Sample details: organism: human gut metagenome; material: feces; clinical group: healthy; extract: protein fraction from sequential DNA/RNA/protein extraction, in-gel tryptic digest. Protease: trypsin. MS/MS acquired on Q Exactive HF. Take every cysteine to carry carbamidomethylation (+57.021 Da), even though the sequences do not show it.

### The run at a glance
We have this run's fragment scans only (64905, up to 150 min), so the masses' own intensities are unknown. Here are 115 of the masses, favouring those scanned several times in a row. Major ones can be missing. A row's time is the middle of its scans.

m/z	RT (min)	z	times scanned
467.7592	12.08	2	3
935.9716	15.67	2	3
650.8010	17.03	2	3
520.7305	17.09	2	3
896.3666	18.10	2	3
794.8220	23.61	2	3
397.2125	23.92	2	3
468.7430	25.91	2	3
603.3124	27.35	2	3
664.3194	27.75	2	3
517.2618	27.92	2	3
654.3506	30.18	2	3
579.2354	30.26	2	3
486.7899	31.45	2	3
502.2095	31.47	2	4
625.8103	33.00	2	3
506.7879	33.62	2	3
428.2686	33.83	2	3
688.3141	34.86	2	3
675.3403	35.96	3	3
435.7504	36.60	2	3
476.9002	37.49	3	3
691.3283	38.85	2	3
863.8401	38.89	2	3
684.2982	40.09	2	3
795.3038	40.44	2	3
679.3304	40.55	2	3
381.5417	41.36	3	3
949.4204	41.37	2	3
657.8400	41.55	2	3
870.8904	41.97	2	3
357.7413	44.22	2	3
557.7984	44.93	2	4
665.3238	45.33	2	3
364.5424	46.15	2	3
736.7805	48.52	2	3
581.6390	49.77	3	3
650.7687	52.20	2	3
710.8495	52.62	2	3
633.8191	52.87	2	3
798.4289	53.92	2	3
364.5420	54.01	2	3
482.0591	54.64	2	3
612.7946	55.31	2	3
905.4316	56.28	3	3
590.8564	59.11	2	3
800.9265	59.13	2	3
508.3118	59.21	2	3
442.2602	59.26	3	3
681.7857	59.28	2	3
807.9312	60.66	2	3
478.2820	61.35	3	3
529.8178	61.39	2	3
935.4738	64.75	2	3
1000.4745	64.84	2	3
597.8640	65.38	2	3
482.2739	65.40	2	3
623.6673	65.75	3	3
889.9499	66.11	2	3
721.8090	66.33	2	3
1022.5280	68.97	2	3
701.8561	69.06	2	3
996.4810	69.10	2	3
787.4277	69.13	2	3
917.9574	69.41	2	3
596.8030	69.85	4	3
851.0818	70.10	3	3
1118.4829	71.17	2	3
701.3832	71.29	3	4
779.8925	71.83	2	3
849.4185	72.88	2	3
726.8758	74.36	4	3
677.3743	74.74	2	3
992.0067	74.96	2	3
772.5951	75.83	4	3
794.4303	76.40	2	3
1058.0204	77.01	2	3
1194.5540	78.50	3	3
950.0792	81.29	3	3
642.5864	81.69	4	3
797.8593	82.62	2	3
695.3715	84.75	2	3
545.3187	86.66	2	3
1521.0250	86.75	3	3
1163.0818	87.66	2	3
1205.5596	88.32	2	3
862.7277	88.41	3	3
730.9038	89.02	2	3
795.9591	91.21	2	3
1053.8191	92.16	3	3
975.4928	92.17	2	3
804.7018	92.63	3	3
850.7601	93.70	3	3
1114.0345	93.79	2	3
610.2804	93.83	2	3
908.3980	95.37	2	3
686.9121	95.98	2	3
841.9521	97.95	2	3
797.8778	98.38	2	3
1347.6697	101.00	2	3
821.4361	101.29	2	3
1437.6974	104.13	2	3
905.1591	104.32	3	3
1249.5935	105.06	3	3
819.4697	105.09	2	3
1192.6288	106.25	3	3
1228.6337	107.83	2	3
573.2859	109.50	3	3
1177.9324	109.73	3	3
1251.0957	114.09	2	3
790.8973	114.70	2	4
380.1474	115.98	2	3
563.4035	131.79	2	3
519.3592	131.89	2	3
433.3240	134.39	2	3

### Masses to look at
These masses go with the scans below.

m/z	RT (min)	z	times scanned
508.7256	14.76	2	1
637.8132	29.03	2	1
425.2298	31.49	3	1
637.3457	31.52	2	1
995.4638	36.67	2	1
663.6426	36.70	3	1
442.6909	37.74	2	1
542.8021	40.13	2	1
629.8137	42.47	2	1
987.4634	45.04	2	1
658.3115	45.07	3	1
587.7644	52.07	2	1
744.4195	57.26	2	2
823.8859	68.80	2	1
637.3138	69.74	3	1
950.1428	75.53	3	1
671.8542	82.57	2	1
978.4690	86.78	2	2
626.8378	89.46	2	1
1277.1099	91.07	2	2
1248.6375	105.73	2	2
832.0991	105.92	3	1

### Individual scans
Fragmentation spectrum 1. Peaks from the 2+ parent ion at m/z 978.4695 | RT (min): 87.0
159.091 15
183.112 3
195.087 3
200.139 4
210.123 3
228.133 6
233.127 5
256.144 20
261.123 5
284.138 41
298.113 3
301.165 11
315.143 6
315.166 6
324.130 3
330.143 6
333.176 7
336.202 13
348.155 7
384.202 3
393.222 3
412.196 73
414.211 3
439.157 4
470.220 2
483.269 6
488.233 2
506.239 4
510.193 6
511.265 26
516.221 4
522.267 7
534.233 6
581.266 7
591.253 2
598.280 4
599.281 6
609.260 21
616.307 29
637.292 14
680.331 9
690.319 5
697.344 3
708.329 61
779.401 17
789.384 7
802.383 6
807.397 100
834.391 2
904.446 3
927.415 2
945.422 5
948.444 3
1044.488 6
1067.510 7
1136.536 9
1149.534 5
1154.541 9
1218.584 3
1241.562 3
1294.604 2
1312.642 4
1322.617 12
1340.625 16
Assignments:
159.091: immonium W
195.087: internal HG
200.139: internal QV-CO
228.133: internal QV
233.127: internal PY-CO
256.144: internal WP-CO
261.123: internal PY
284.138: internal WP
315.143: internal WQ
315.166: y3-H2O
324.130: internal HGE
330.143: internal PYS-H2O
333.176: y3
336.202: b3
348.155: internal PYS
393.222: b4
412.196: internal PWQ
414.211: internal WQV
439.157: internal HGED
470.220: internal WPW
511.265: internal PWQV
522.267: b5
534.233: internal PYSW
598.280: internal WPWQ
599.281: y5-NH3
616.307: y5
637.292: b6
680.331: a7
690.319: b7-H2O
708.329: b7
779.401: a8
789.384: b8-H2O
802.383: y6
807.397: b8
904.446: b9
1067.510: b10
1136.536: b11-H2O
1149.534: y9
1154.541: b11
1322.617: b12-H2O
1340.625: b12
Rank 1: VVHGEDAVPYSWPWQVS, 0.99

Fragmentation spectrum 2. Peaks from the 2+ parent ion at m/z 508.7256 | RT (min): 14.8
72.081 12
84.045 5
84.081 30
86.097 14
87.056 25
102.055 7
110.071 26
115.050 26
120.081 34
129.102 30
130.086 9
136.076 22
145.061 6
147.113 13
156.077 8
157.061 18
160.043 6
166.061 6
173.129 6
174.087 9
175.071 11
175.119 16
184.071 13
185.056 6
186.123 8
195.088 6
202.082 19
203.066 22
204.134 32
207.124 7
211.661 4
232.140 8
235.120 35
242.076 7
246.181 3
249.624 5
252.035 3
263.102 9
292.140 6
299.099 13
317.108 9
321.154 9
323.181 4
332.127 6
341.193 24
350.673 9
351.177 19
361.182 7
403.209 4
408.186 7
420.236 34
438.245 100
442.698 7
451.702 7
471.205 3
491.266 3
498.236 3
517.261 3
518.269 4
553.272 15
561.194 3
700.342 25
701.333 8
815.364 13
Assignments:
84.081: immonium K-NH3
87.056: a2
110.071: immonium H
115.050: b2
120.081: immonium F
129.102: y1-H2O
130.086: y1-NH3
145.061: internal GS
147.113: y1
174.087: a3
175.071: internal SD-CO
184.071: b3-H2O
185.056: internal SD-H2O
186.123: y2-H2O
195.088: internal HG
202.082: b3
203.066: internal SD
204.134: y2
207.124: internal PH-CO
235.120: internal PH
263.102: internal DF
292.140: internal PHG
299.099: b4-H2O
317.108: b4
323.181: y3-H2O
341.193: y3
350.673: y6 2+
408.186: y7 2+
420.236: y4-H2O
438.245: y4
442.698: y8-H2O 2+
451.702: y8 2+
471.205: y9-H2O 2+
553.272: y5
561.194: b6-H2O
700.342: y6
815.364: y7
Rank 1: GGSDFDPHGK, 0.99

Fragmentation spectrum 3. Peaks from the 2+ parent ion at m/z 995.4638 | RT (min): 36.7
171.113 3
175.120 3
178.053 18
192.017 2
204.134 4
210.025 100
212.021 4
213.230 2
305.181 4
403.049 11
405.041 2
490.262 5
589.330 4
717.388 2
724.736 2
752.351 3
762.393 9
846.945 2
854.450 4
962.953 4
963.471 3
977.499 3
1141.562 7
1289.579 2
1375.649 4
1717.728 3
Assignments:
171.113: b2
204.134: y2
305.181: y3
490.262: y5
589.330: y6
717.388: y7
854.450: y8
1141.562: y11
Rank 1: AVTDAGWM(ox)TADHQVGQTGK with an M+1 precursor, 0.95

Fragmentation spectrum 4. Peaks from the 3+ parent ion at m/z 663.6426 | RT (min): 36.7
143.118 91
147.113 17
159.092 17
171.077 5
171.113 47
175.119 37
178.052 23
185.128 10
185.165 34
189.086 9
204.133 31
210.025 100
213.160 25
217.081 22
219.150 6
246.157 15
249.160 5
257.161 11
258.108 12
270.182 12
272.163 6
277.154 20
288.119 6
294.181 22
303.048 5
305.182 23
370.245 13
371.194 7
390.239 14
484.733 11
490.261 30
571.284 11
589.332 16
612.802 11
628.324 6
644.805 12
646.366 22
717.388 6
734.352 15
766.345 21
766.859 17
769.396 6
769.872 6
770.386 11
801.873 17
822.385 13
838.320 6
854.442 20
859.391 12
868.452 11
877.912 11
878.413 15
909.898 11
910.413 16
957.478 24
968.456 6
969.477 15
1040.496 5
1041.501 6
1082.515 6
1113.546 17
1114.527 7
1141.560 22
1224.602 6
Assignments:
143.118: a2
147.113: y1
159.092: immonium W
171.113: b2
204.133: y2
272.163: b3
288.119: internal TDA
305.182: y3
490.261: y5
571.284: y11 2+
589.332: y6
612.802: y12-CH4SO 2+
644.805: y12 2+
717.388: y7
734.352: y14-CH4SO 2+
766.345: y14 2+
769.872: y15-CH4SO 2+
801.873: y15 2+
854.442: y8
859.391: y16 2+
877.912: y17-CH4SO 2+
878.413: y17-CH4SO 2+ 13C
909.898: y17 2+
969.477: y9
1040.496: y10
1041.501: y10 13C
1141.560: y11
1224.602: y12-CH4SO
Rank 1: AVTDAGWM(ox)TADHQVGQTGK, 0.99

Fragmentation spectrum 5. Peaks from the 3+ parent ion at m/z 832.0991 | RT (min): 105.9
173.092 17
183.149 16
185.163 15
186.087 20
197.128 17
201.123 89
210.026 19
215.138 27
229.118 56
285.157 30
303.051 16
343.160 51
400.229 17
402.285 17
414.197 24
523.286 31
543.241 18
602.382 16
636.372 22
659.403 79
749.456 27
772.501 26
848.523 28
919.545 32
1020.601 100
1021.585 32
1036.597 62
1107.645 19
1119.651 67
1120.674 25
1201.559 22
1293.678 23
Assignments:
285.157: b3
602.382: y6
659.403: y7
1036.597: y10
1107.645: y11
1201.559: b11
Rank 1: GVQPICFDNAVWAYTLGTAIAVK, 0.90

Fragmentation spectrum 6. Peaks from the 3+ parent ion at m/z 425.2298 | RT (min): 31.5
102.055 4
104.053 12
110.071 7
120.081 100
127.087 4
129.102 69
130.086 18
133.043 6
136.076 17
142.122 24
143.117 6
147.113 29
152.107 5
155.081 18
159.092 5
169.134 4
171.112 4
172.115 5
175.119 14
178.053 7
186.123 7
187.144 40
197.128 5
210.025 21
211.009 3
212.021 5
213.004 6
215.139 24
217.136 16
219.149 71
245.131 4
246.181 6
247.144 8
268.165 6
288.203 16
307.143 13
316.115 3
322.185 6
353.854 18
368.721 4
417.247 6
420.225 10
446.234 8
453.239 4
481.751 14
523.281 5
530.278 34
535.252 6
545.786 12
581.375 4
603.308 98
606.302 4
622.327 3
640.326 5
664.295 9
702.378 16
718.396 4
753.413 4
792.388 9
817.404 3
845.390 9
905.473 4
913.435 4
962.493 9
Assignments:
102.055: immonium E
129.102: y1-H2O
130.086: y1-NH3
133.043: immonium C(cam)
147.113: y1
187.144: a2
197.128: b2-H2O
215.139: b2
268.165: internal PGL
307.143: y2
353.854: y9 3+
420.225: y3
453.239: y7 2+
481.751: y8 2+
530.278: y9 2+
535.252: y4
640.326: internal PGLKED
664.295: y5
792.388: y6
905.473: y7
962.493: y8
Rank 1: ITPGLKEDLCK, 0.99

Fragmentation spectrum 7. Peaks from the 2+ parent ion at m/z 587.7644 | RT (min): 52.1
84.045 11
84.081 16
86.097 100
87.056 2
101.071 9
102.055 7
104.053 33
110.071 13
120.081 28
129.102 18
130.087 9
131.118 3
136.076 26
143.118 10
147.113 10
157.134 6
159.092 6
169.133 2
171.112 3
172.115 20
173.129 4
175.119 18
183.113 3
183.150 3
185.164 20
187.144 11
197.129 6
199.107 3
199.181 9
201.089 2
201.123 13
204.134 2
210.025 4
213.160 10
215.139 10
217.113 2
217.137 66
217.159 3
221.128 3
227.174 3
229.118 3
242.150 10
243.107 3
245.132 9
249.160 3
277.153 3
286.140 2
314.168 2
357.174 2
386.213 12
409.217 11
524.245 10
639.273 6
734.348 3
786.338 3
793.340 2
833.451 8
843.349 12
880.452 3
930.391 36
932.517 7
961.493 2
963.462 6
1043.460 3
Assignments:
86.097: immonium L/I
104.053: immonium M
120.081: immonium F
136.076: immonium Y
173.129: internal LS-CO
175.119: y1
183.113: internal LS-H2O
201.123: internal LS
217.137: a2
245.132: b2
409.217: y3
524.245: y4
639.273: y5
786.338: y6
843.349: y7
930.391: y8
1043.460: y9
Rank 1: MLSGFDDAYR, 0.85; MLSGFDDSFR, 0.10
More than one sequence is compatible with the scan.

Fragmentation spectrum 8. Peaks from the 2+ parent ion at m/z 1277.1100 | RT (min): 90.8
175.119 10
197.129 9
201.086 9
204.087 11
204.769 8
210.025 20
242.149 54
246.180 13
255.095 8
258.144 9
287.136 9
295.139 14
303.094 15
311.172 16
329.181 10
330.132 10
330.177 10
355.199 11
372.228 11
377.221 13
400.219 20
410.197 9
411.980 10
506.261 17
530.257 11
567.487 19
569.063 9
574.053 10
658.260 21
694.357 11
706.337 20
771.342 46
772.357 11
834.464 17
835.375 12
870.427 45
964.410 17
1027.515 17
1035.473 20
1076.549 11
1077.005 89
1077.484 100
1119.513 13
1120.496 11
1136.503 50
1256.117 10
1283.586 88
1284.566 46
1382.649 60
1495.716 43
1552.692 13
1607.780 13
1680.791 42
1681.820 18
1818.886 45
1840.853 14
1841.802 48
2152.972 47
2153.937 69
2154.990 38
Assignments:
201.086: internal AE
242.149: b3
246.180: y2
377.221: y3
400.219: b5
506.261: y4
694.357: b9-H2O
706.337: y6
835.375: y7
964.410: y8
1035.473: y9
1077.005: y20 2+
1120.496: y21 2+
1136.503: y10
1283.586: y11
1382.649: y12
1495.716: y13
1680.791: y15
1840.853: y16
2152.972: y20
Rank 1: GLAASPGSACGQIVFTAEEAEEMVK with an M+1 precursor, 0.99

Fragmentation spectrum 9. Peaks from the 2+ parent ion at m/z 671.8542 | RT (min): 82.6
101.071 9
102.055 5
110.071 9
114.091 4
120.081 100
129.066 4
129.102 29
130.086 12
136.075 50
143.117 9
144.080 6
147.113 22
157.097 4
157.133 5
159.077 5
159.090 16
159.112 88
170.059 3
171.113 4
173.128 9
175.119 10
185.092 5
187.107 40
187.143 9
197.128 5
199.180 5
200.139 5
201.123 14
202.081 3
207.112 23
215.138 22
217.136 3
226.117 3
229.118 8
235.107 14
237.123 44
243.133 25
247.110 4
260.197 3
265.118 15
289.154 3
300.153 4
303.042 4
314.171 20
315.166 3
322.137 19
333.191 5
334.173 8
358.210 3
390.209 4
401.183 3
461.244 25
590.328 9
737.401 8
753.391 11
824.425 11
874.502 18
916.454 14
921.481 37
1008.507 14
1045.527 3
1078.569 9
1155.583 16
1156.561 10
Assignments:
120.081: immonium F
129.102: y1-H2O
130.086: y1-NH3
143.117: internal LG-CO
147.113: y1
157.097: internal SP-CO
159.090: immonium W
159.112: a2
171.113: internal LG
173.128: internal SL-CO
185.092: internal SP
187.107: b2
201.123: internal SL
207.112: internal FS-CO
235.107: internal FS
322.137: internal SFS
333.191: y2
334.173: b3
390.209: y3
461.244: y8 2+
590.328: y5
737.401: y6
824.425: y7
921.481: y8
1008.507: y9
1155.583: y10
Rank 1: SVFSPSFSLGWK with an M+1 precursor, 0.90

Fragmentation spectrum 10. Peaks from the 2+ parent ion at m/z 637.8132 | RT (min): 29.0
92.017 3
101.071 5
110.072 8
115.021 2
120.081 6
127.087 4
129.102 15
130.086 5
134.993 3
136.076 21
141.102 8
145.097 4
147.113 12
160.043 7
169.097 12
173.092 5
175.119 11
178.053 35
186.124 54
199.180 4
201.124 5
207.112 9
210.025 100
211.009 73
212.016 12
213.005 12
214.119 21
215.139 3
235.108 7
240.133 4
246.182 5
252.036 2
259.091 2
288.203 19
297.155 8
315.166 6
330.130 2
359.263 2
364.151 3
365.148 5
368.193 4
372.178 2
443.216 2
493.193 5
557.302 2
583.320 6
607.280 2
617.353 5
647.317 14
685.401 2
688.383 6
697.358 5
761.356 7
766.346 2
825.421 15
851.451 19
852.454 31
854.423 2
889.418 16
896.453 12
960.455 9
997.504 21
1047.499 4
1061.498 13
Assignments:
175.119: y1
186.124: a2
214.119: b2
288.203: y2
297.155: b3-H2O
315.166: b3
368.193: b4-H2O
372.178: y6-H2O 2+
443.216: b5
583.320: y5-CH4SO
647.317: y5
697.358: y6-CH4SO
761.356: y6
825.421: y8-CH4SO
889.418: y8
896.453: y9-CH4SO
960.455: y9
997.504: y10-CH4SO
1061.498: y10
Rank 1: NVTAGANPM(ox)DIR, 0.99

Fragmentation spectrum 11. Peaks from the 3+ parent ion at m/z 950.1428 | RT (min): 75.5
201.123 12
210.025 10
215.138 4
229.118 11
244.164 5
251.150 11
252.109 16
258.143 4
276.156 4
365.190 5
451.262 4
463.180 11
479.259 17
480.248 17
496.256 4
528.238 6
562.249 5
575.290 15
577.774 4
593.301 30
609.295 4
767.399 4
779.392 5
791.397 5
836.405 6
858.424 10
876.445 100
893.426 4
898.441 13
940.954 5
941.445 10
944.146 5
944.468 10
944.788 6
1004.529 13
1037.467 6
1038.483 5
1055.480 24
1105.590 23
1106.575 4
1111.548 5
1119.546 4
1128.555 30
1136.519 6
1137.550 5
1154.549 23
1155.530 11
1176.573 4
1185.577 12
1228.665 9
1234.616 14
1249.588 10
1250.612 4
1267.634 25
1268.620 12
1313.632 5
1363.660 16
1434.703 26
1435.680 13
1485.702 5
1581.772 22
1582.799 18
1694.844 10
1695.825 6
Assignments:
201.123: a2
229.118: b2
251.150: internal LH
252.109: internal HN
258.143: y2-H2O
276.156: y2
365.190: internal LHN
451.262: a4
463.180: internal PSYD
479.259: b4
480.248: y4
528.238: b9 2+
562.249: internal PSYDV
575.290: b5-H2O
577.774: b10 2+
593.301: b5
609.295: y5
779.392: y7
791.397: y14 2+
836.405: y22 3+
858.424: y8-H2O
876.445: y8
944.146: prec-H2O 3+
944.468: prec-NH3 3+
1004.529: y9
1037.467: b9-H2O
1055.480: b9
1105.590: y10
1111.548: b20-H2O 2+
1119.546: y20-H2O 2+
1128.555: y20 2+
1136.519: b10-H2O
1154.549: b10
1176.573: b21-NH3 2+
1185.577: y21 2+
1234.616: y11
1250.612: b11-NH3
1267.634: b11
1363.660: y12
1434.703: y13
1581.772: y14
1694.844: y15
Rank 1: EVLHNPSYDVLFAEETKPGLEGFEK, 0.99

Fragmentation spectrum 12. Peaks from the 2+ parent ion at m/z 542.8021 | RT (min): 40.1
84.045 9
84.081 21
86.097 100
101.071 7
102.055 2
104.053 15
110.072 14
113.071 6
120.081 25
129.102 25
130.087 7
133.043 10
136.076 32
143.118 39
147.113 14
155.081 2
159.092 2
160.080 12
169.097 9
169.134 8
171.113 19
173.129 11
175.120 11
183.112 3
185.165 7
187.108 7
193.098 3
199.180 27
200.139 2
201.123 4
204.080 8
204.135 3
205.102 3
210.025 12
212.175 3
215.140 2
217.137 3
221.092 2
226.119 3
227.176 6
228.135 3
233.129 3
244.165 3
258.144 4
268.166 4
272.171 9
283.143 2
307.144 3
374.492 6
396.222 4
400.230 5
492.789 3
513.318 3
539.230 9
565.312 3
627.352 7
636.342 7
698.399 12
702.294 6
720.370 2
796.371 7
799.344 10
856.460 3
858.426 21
Assignments:
84.045: immonium Q-NH3
86.097: immonium L/I
101.071: immonium Q
133.043: immonium C(cam)
175.120: y1
199.180: a2
227.176: b2
272.171: y2
400.230: y3
513.318: y4
627.352: y5
698.399: y6
858.426: y7
Rank 1: LLCANLQPR, 0.99

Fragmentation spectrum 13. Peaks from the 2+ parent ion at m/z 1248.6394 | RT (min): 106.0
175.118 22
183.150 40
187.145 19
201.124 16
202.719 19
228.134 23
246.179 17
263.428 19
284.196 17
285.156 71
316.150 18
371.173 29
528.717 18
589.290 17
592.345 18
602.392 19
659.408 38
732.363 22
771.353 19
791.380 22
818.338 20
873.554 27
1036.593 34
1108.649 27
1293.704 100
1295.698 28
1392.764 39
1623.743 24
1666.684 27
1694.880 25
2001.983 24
Assignments:
228.134: internal VQ
246.179: y2
284.196: internal IAV
285.156: b3
371.173: internal PIC
602.392: y6
659.408: y7
873.554: y9
1036.593: y10
1293.704: y12
1392.764: y13
Rank 1: GVQPICFDN(deam)AVWAYTLGTAIAVK with an M+1 precursor, 0.60; GVQPICFDNAVWAYTLGTAIAVK with an M+2 precursor, 0.30
The 1 Da shift has two readings: isotope or deamidation.

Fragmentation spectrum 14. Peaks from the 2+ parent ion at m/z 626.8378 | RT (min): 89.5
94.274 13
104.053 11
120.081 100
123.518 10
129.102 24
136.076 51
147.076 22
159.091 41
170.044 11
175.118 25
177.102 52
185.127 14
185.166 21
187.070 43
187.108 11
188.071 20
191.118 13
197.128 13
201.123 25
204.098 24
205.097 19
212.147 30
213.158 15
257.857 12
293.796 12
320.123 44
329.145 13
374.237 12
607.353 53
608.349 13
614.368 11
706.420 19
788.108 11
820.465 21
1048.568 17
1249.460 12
Assignments:
120.081: immonium F
175.118: y1
177.102: a2
185.166: internal VI-CO
205.097: b2
213.158: internal VI
320.123: b3
607.353: y5
706.420: y6
820.465: y7
1048.568: y9
Rank 1: GFDLNVITAFR, 0.99

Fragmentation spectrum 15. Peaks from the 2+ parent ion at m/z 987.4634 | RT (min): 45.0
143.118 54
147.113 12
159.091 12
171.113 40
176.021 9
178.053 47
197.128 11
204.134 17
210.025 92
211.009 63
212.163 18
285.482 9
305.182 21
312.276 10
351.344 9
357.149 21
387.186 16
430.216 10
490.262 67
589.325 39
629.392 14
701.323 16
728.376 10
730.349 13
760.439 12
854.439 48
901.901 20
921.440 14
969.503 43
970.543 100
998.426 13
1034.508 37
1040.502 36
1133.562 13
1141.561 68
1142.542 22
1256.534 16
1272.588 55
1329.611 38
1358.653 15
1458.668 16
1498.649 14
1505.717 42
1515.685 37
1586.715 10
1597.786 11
Assignments:
143.118: a2
147.113: y1
159.091: immonium W
171.113: b2
204.134: y2
305.182: y3
387.186: b4
490.262: y5
589.325: y6
701.323: b7
854.439: y8
901.901: y17 2+
1040.502: y10
1141.561: y11
1256.534: b12
1272.588: y12
1458.668: y13
1498.649: y14-NH3
1515.685: y14
1586.715: y15
Rank 1: AVTDAGWMTADHQVGQTGK with an M+1 precursor, 0.99

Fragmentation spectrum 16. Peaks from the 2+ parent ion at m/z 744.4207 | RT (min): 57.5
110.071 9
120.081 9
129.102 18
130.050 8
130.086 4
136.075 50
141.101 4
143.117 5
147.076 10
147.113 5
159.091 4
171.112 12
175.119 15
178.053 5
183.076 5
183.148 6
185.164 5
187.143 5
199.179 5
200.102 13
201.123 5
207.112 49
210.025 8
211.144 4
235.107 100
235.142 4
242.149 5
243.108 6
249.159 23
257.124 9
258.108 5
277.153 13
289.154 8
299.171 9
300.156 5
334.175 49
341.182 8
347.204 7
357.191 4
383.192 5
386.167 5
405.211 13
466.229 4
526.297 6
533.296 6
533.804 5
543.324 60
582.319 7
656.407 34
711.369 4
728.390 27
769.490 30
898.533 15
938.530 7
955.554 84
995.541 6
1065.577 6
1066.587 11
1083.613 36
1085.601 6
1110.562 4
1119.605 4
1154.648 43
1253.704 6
Assignments:
136.075: immonium Y
143.117: internal VA-CO
171.112: internal VA
175.119: y1
183.148: internal LP-CO
200.102: internal AQ
207.112: a2
211.144: internal LP
235.107: b2
257.124: internal AQG
299.171: internal VAQ
300.156: internal GE(me)V
334.175: b3
347.204: y3
405.211: b4
526.297: y5-NH3
543.324: y5
656.407: y6
898.533: y8
938.530: y9-NH3
955.554: y9
1066.587: y10-NH3
1083.613: y10
1154.648: y11
Rank 1: AYVAQGE(me)VLPVATR, 0.30

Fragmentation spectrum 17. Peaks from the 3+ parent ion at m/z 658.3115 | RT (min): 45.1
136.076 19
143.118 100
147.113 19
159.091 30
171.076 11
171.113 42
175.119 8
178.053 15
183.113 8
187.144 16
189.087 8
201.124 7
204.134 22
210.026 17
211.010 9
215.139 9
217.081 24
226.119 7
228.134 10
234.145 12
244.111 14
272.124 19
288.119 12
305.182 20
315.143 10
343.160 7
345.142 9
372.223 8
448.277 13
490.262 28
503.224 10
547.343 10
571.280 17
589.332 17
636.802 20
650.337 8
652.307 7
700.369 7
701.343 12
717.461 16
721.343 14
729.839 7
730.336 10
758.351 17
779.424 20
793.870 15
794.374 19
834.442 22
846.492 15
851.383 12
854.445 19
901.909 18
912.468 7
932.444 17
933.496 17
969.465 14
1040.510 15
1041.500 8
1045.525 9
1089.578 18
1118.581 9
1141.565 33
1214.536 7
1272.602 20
Against scan 4, the neutral mass is about 15.99 Da lighter. Recurring here: scan 4's y3, y5, y6, y8, y9, y10, y11 and y11 2+. Moved by the same mass, divided by the ion's charge: that scan's y12 2+ to 636.802, y14 2+ to 758.351, y15 2+ to 793.870, y16 2+ to 851.383, y17 2+ to 901.909.
Assignments:
143.118: a2
147.113: y1
159.091: immonium W
171.113: b2
183.113: internal VT-H2O
189.087: internal TD-CO
201.124: internal VT
204.134: y2
217.081: internal TD
228.134: internal QV
288.119: internal TDA
305.182: y3
315.143: internal AGW
345.142: internal TDAG
490.262: y5
571.280: y11 2+
589.332: y6
636.802: y12 2+
652.307: prec-H2O 3+
700.369: y7-NH3
729.839: y13 2+
730.336: y13 2+ 13C
758.351: y14 2+
793.870: y15 2+
794.374: y15 2+ 13C
851.383: y16 2+
854.445: y8
901.909: y17 2+
969.465: y9
1040.510: y10
1141.565: y11
1272.602: y12
Rank 1: AVTDAGWMTADHQVGQTGK, 0.99

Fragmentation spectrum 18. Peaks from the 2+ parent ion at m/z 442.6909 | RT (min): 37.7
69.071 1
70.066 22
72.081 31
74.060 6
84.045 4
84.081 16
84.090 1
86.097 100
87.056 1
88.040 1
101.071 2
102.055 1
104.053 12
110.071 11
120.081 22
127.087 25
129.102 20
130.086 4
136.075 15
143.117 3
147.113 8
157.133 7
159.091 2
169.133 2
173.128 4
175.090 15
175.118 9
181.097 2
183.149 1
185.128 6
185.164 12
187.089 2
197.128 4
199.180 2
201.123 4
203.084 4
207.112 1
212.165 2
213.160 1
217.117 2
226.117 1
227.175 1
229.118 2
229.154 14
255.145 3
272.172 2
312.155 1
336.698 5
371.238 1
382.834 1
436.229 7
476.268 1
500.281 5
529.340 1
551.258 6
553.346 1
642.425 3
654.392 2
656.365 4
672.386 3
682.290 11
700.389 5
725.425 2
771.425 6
Assignments:
87.056: immonium N
88.040: immonium D
104.053: immonium M
120.081: immonium F
175.090: a2
175.118: y1
203.084: b2
436.229: y3
551.258: y4
682.290: y5
Rank 1: AMMDNFR, 0.90

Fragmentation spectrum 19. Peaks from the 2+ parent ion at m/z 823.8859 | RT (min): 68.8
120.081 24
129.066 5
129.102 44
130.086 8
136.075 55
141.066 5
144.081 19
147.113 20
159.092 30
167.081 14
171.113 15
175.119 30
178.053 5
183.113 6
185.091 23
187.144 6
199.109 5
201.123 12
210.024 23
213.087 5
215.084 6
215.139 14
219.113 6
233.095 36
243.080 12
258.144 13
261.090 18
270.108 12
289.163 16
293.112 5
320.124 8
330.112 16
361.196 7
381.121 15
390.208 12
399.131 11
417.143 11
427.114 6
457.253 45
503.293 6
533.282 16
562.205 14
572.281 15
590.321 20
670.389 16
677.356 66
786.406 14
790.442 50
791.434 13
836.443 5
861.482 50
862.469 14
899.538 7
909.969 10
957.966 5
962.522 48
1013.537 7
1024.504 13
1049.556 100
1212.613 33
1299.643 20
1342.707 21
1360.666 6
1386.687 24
Assignments:
136.075: immonium Y
175.119: y1
183.113: internal LS-H2O
187.144: internal LT-CO
201.123: internal LS
215.139: internal LT
233.095: a2
243.080: b2-H2O
261.090: b2
289.163: y3
320.124: a3
330.112: b3-H2O
390.208: y4
417.143: b4-H2O
503.293: y5
590.321: y6
677.356: y7
790.442: y8
861.482: y9
962.522: y10
1049.556: y11
1212.613: y12
1299.643: y13
1386.687: y14
Rank 1: EMSSYSTALSSLTGGR, 0.99

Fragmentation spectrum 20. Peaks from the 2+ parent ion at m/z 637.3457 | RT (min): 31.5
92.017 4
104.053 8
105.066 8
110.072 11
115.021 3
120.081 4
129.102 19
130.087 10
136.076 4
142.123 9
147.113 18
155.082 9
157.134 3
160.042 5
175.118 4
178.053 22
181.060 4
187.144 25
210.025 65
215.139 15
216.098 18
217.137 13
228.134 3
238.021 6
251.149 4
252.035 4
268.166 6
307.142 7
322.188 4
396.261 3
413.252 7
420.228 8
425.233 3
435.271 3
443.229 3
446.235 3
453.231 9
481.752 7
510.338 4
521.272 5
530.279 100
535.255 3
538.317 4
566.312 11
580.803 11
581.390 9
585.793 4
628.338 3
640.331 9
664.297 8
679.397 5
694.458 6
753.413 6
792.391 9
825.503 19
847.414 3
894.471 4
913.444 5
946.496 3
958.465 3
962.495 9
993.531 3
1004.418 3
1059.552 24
The same neutral mass as scan 6, in a different charge state and at about the same time. Shared peaks include scan 6's y2, y3, y4, y5, y6, y8, y8 2+ and y9 2+.
Assignments:
129.102: y1-H2O
130.087: y1-NH3
147.113: y1
155.082: internal PG
187.144: a2
215.139: b2
268.166: internal PGL
307.142: y2
396.261: internal PGLK
420.228: y3
481.752: y8 2+
521.272: y9-H2O 2+
530.279: y9 2+
535.255: y4
580.803: y10 2+
628.338: prec-H2O 2+
640.331: internal PGLKED
664.297: y5
792.391: y6
962.495: y8
1059.552: y9
Rank 1: ITPGLKEDLCK, 0.99

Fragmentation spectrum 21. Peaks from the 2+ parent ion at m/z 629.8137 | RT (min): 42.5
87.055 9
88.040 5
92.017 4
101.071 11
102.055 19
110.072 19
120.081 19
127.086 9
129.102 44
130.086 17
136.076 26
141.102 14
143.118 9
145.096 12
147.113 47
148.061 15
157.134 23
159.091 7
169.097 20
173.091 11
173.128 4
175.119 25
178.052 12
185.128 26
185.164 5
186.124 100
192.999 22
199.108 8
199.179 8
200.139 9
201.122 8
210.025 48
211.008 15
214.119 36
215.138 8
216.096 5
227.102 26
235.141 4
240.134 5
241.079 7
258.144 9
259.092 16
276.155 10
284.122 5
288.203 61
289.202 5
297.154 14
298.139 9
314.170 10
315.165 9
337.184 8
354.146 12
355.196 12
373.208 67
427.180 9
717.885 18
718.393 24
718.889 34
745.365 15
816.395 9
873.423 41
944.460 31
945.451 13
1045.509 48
Against scan 10, this peptide measures about 16.00 Da lighter. The peaks in common include that scan's b2, b3, y1 and y2. Shifted by that mass: that scan's y6 to 745.365, y8 to 873.423, y9 to 944.460, y10 to 1045.509.
Assignments:
87.055: a1
88.040: immonium D
175.119: y1
186.124: a2
214.119: b2
288.203: y2
297.154: b3-H2O
298.139: b3-NH3
315.165: b3
745.365: y6
816.395: y7
873.423: y8
944.460: y9
1045.509: y10
Rank 1: NVTAGANPMDIR, 0.99

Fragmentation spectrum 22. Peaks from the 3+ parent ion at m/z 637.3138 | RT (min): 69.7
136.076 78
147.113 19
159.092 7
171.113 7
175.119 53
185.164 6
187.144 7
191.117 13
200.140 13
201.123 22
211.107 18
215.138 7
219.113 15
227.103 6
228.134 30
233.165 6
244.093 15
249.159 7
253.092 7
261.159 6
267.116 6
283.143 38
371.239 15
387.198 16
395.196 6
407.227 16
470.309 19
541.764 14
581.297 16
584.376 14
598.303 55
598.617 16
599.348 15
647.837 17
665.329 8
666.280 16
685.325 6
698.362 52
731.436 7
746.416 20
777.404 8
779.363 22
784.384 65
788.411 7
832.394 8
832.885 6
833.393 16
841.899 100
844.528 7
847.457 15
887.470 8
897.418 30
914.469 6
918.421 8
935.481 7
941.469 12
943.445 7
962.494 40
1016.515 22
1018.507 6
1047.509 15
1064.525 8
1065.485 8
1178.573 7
Assignments:
175.119: y1
200.140: a2
201.123: internal TV
211.107: b2-NH3
228.134: b2
233.165: internal IF-CO
244.093: internal QD
261.159: internal IF
387.198: y3
541.764: y8 2+
598.303: y9 2+
647.837: y10 2+
698.362: y11 2+
784.384: y13 2+
832.885: y14-H2O 2+
833.393: y14-NH3 2+
841.899: y14 2+
897.418: y15-NH3 2+
918.421: y7-NH3
1065.485: y8-NH3
1178.573: y9-NH3
Rank 1: VQDGDTVIFMNFRPDR, 0.99
Probably co-isolated: DHGLENLIEGELRPGMK (3+, m/z 636.66): y1 147.113, b2 253.092, b6 666.280, b7 779.363, y8 887.470, y9 1016.515

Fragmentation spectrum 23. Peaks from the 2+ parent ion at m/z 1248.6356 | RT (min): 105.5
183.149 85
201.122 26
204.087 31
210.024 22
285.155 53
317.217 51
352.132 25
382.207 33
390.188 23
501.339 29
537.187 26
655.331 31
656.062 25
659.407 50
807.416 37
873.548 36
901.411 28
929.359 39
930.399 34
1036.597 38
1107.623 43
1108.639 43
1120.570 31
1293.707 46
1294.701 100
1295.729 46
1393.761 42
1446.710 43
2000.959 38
Assignments:
285.155: b3
317.217: y3
382.207: b4
501.339: y5
655.331: b6
659.407: y7
873.548: y9
1036.597: y10
1107.623: y11
1293.707: y12
1294.701: y12 13C
2000.959: y18
Rank 1: GVQPICFDN(deam)AVWAYTLGTAIAVK with an M+1 precursor, 0.90

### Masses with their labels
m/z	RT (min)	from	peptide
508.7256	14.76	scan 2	GGSDFDPHGK
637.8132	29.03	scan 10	NVTAGANPM(ox)DIR
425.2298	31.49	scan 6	ITPGLKEDLCK
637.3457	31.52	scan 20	ITPGLKEDLCK
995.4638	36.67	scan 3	AVTDAGWM(ox)TADHQVGQTGK with an M+1 precursor
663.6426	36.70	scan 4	AVTDAGWM(ox)TADHQVGQTGK
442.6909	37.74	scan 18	AMMDNFR
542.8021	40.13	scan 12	LLCANLQPR
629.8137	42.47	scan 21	NVTAGANPMDIR
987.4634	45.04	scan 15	AVTDAGWMTADHQVGQTGK with an M+1 precursor
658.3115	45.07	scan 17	AVTDAGWMTADHQVGQTGK
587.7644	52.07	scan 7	MLSGFDDAYR
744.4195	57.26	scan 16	AYVAQGE(me)VLPVATR (only a guess)
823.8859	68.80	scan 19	EMSSYSTALSSLTGGR
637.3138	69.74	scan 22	VQDGDTVIFMNFRPDR
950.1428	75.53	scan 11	EVLHNPSYDVLFAEETKPGLEGFEK
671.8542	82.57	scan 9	SVFSPSFSLGWK with an M+1 precursor
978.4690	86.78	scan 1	VVHGEDAVPYSWPWQVS
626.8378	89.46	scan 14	GFDLNVITAFR
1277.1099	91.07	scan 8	GLAASPGSACGQIVFTAEEAEEMVK with an M+1 precursor
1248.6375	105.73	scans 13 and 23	GVQPICFDN(deam)AVWAYTLGTAIAVK with an M+1 precursor
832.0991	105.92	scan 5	GVQPICFDNAVWAYTLGTAIAVK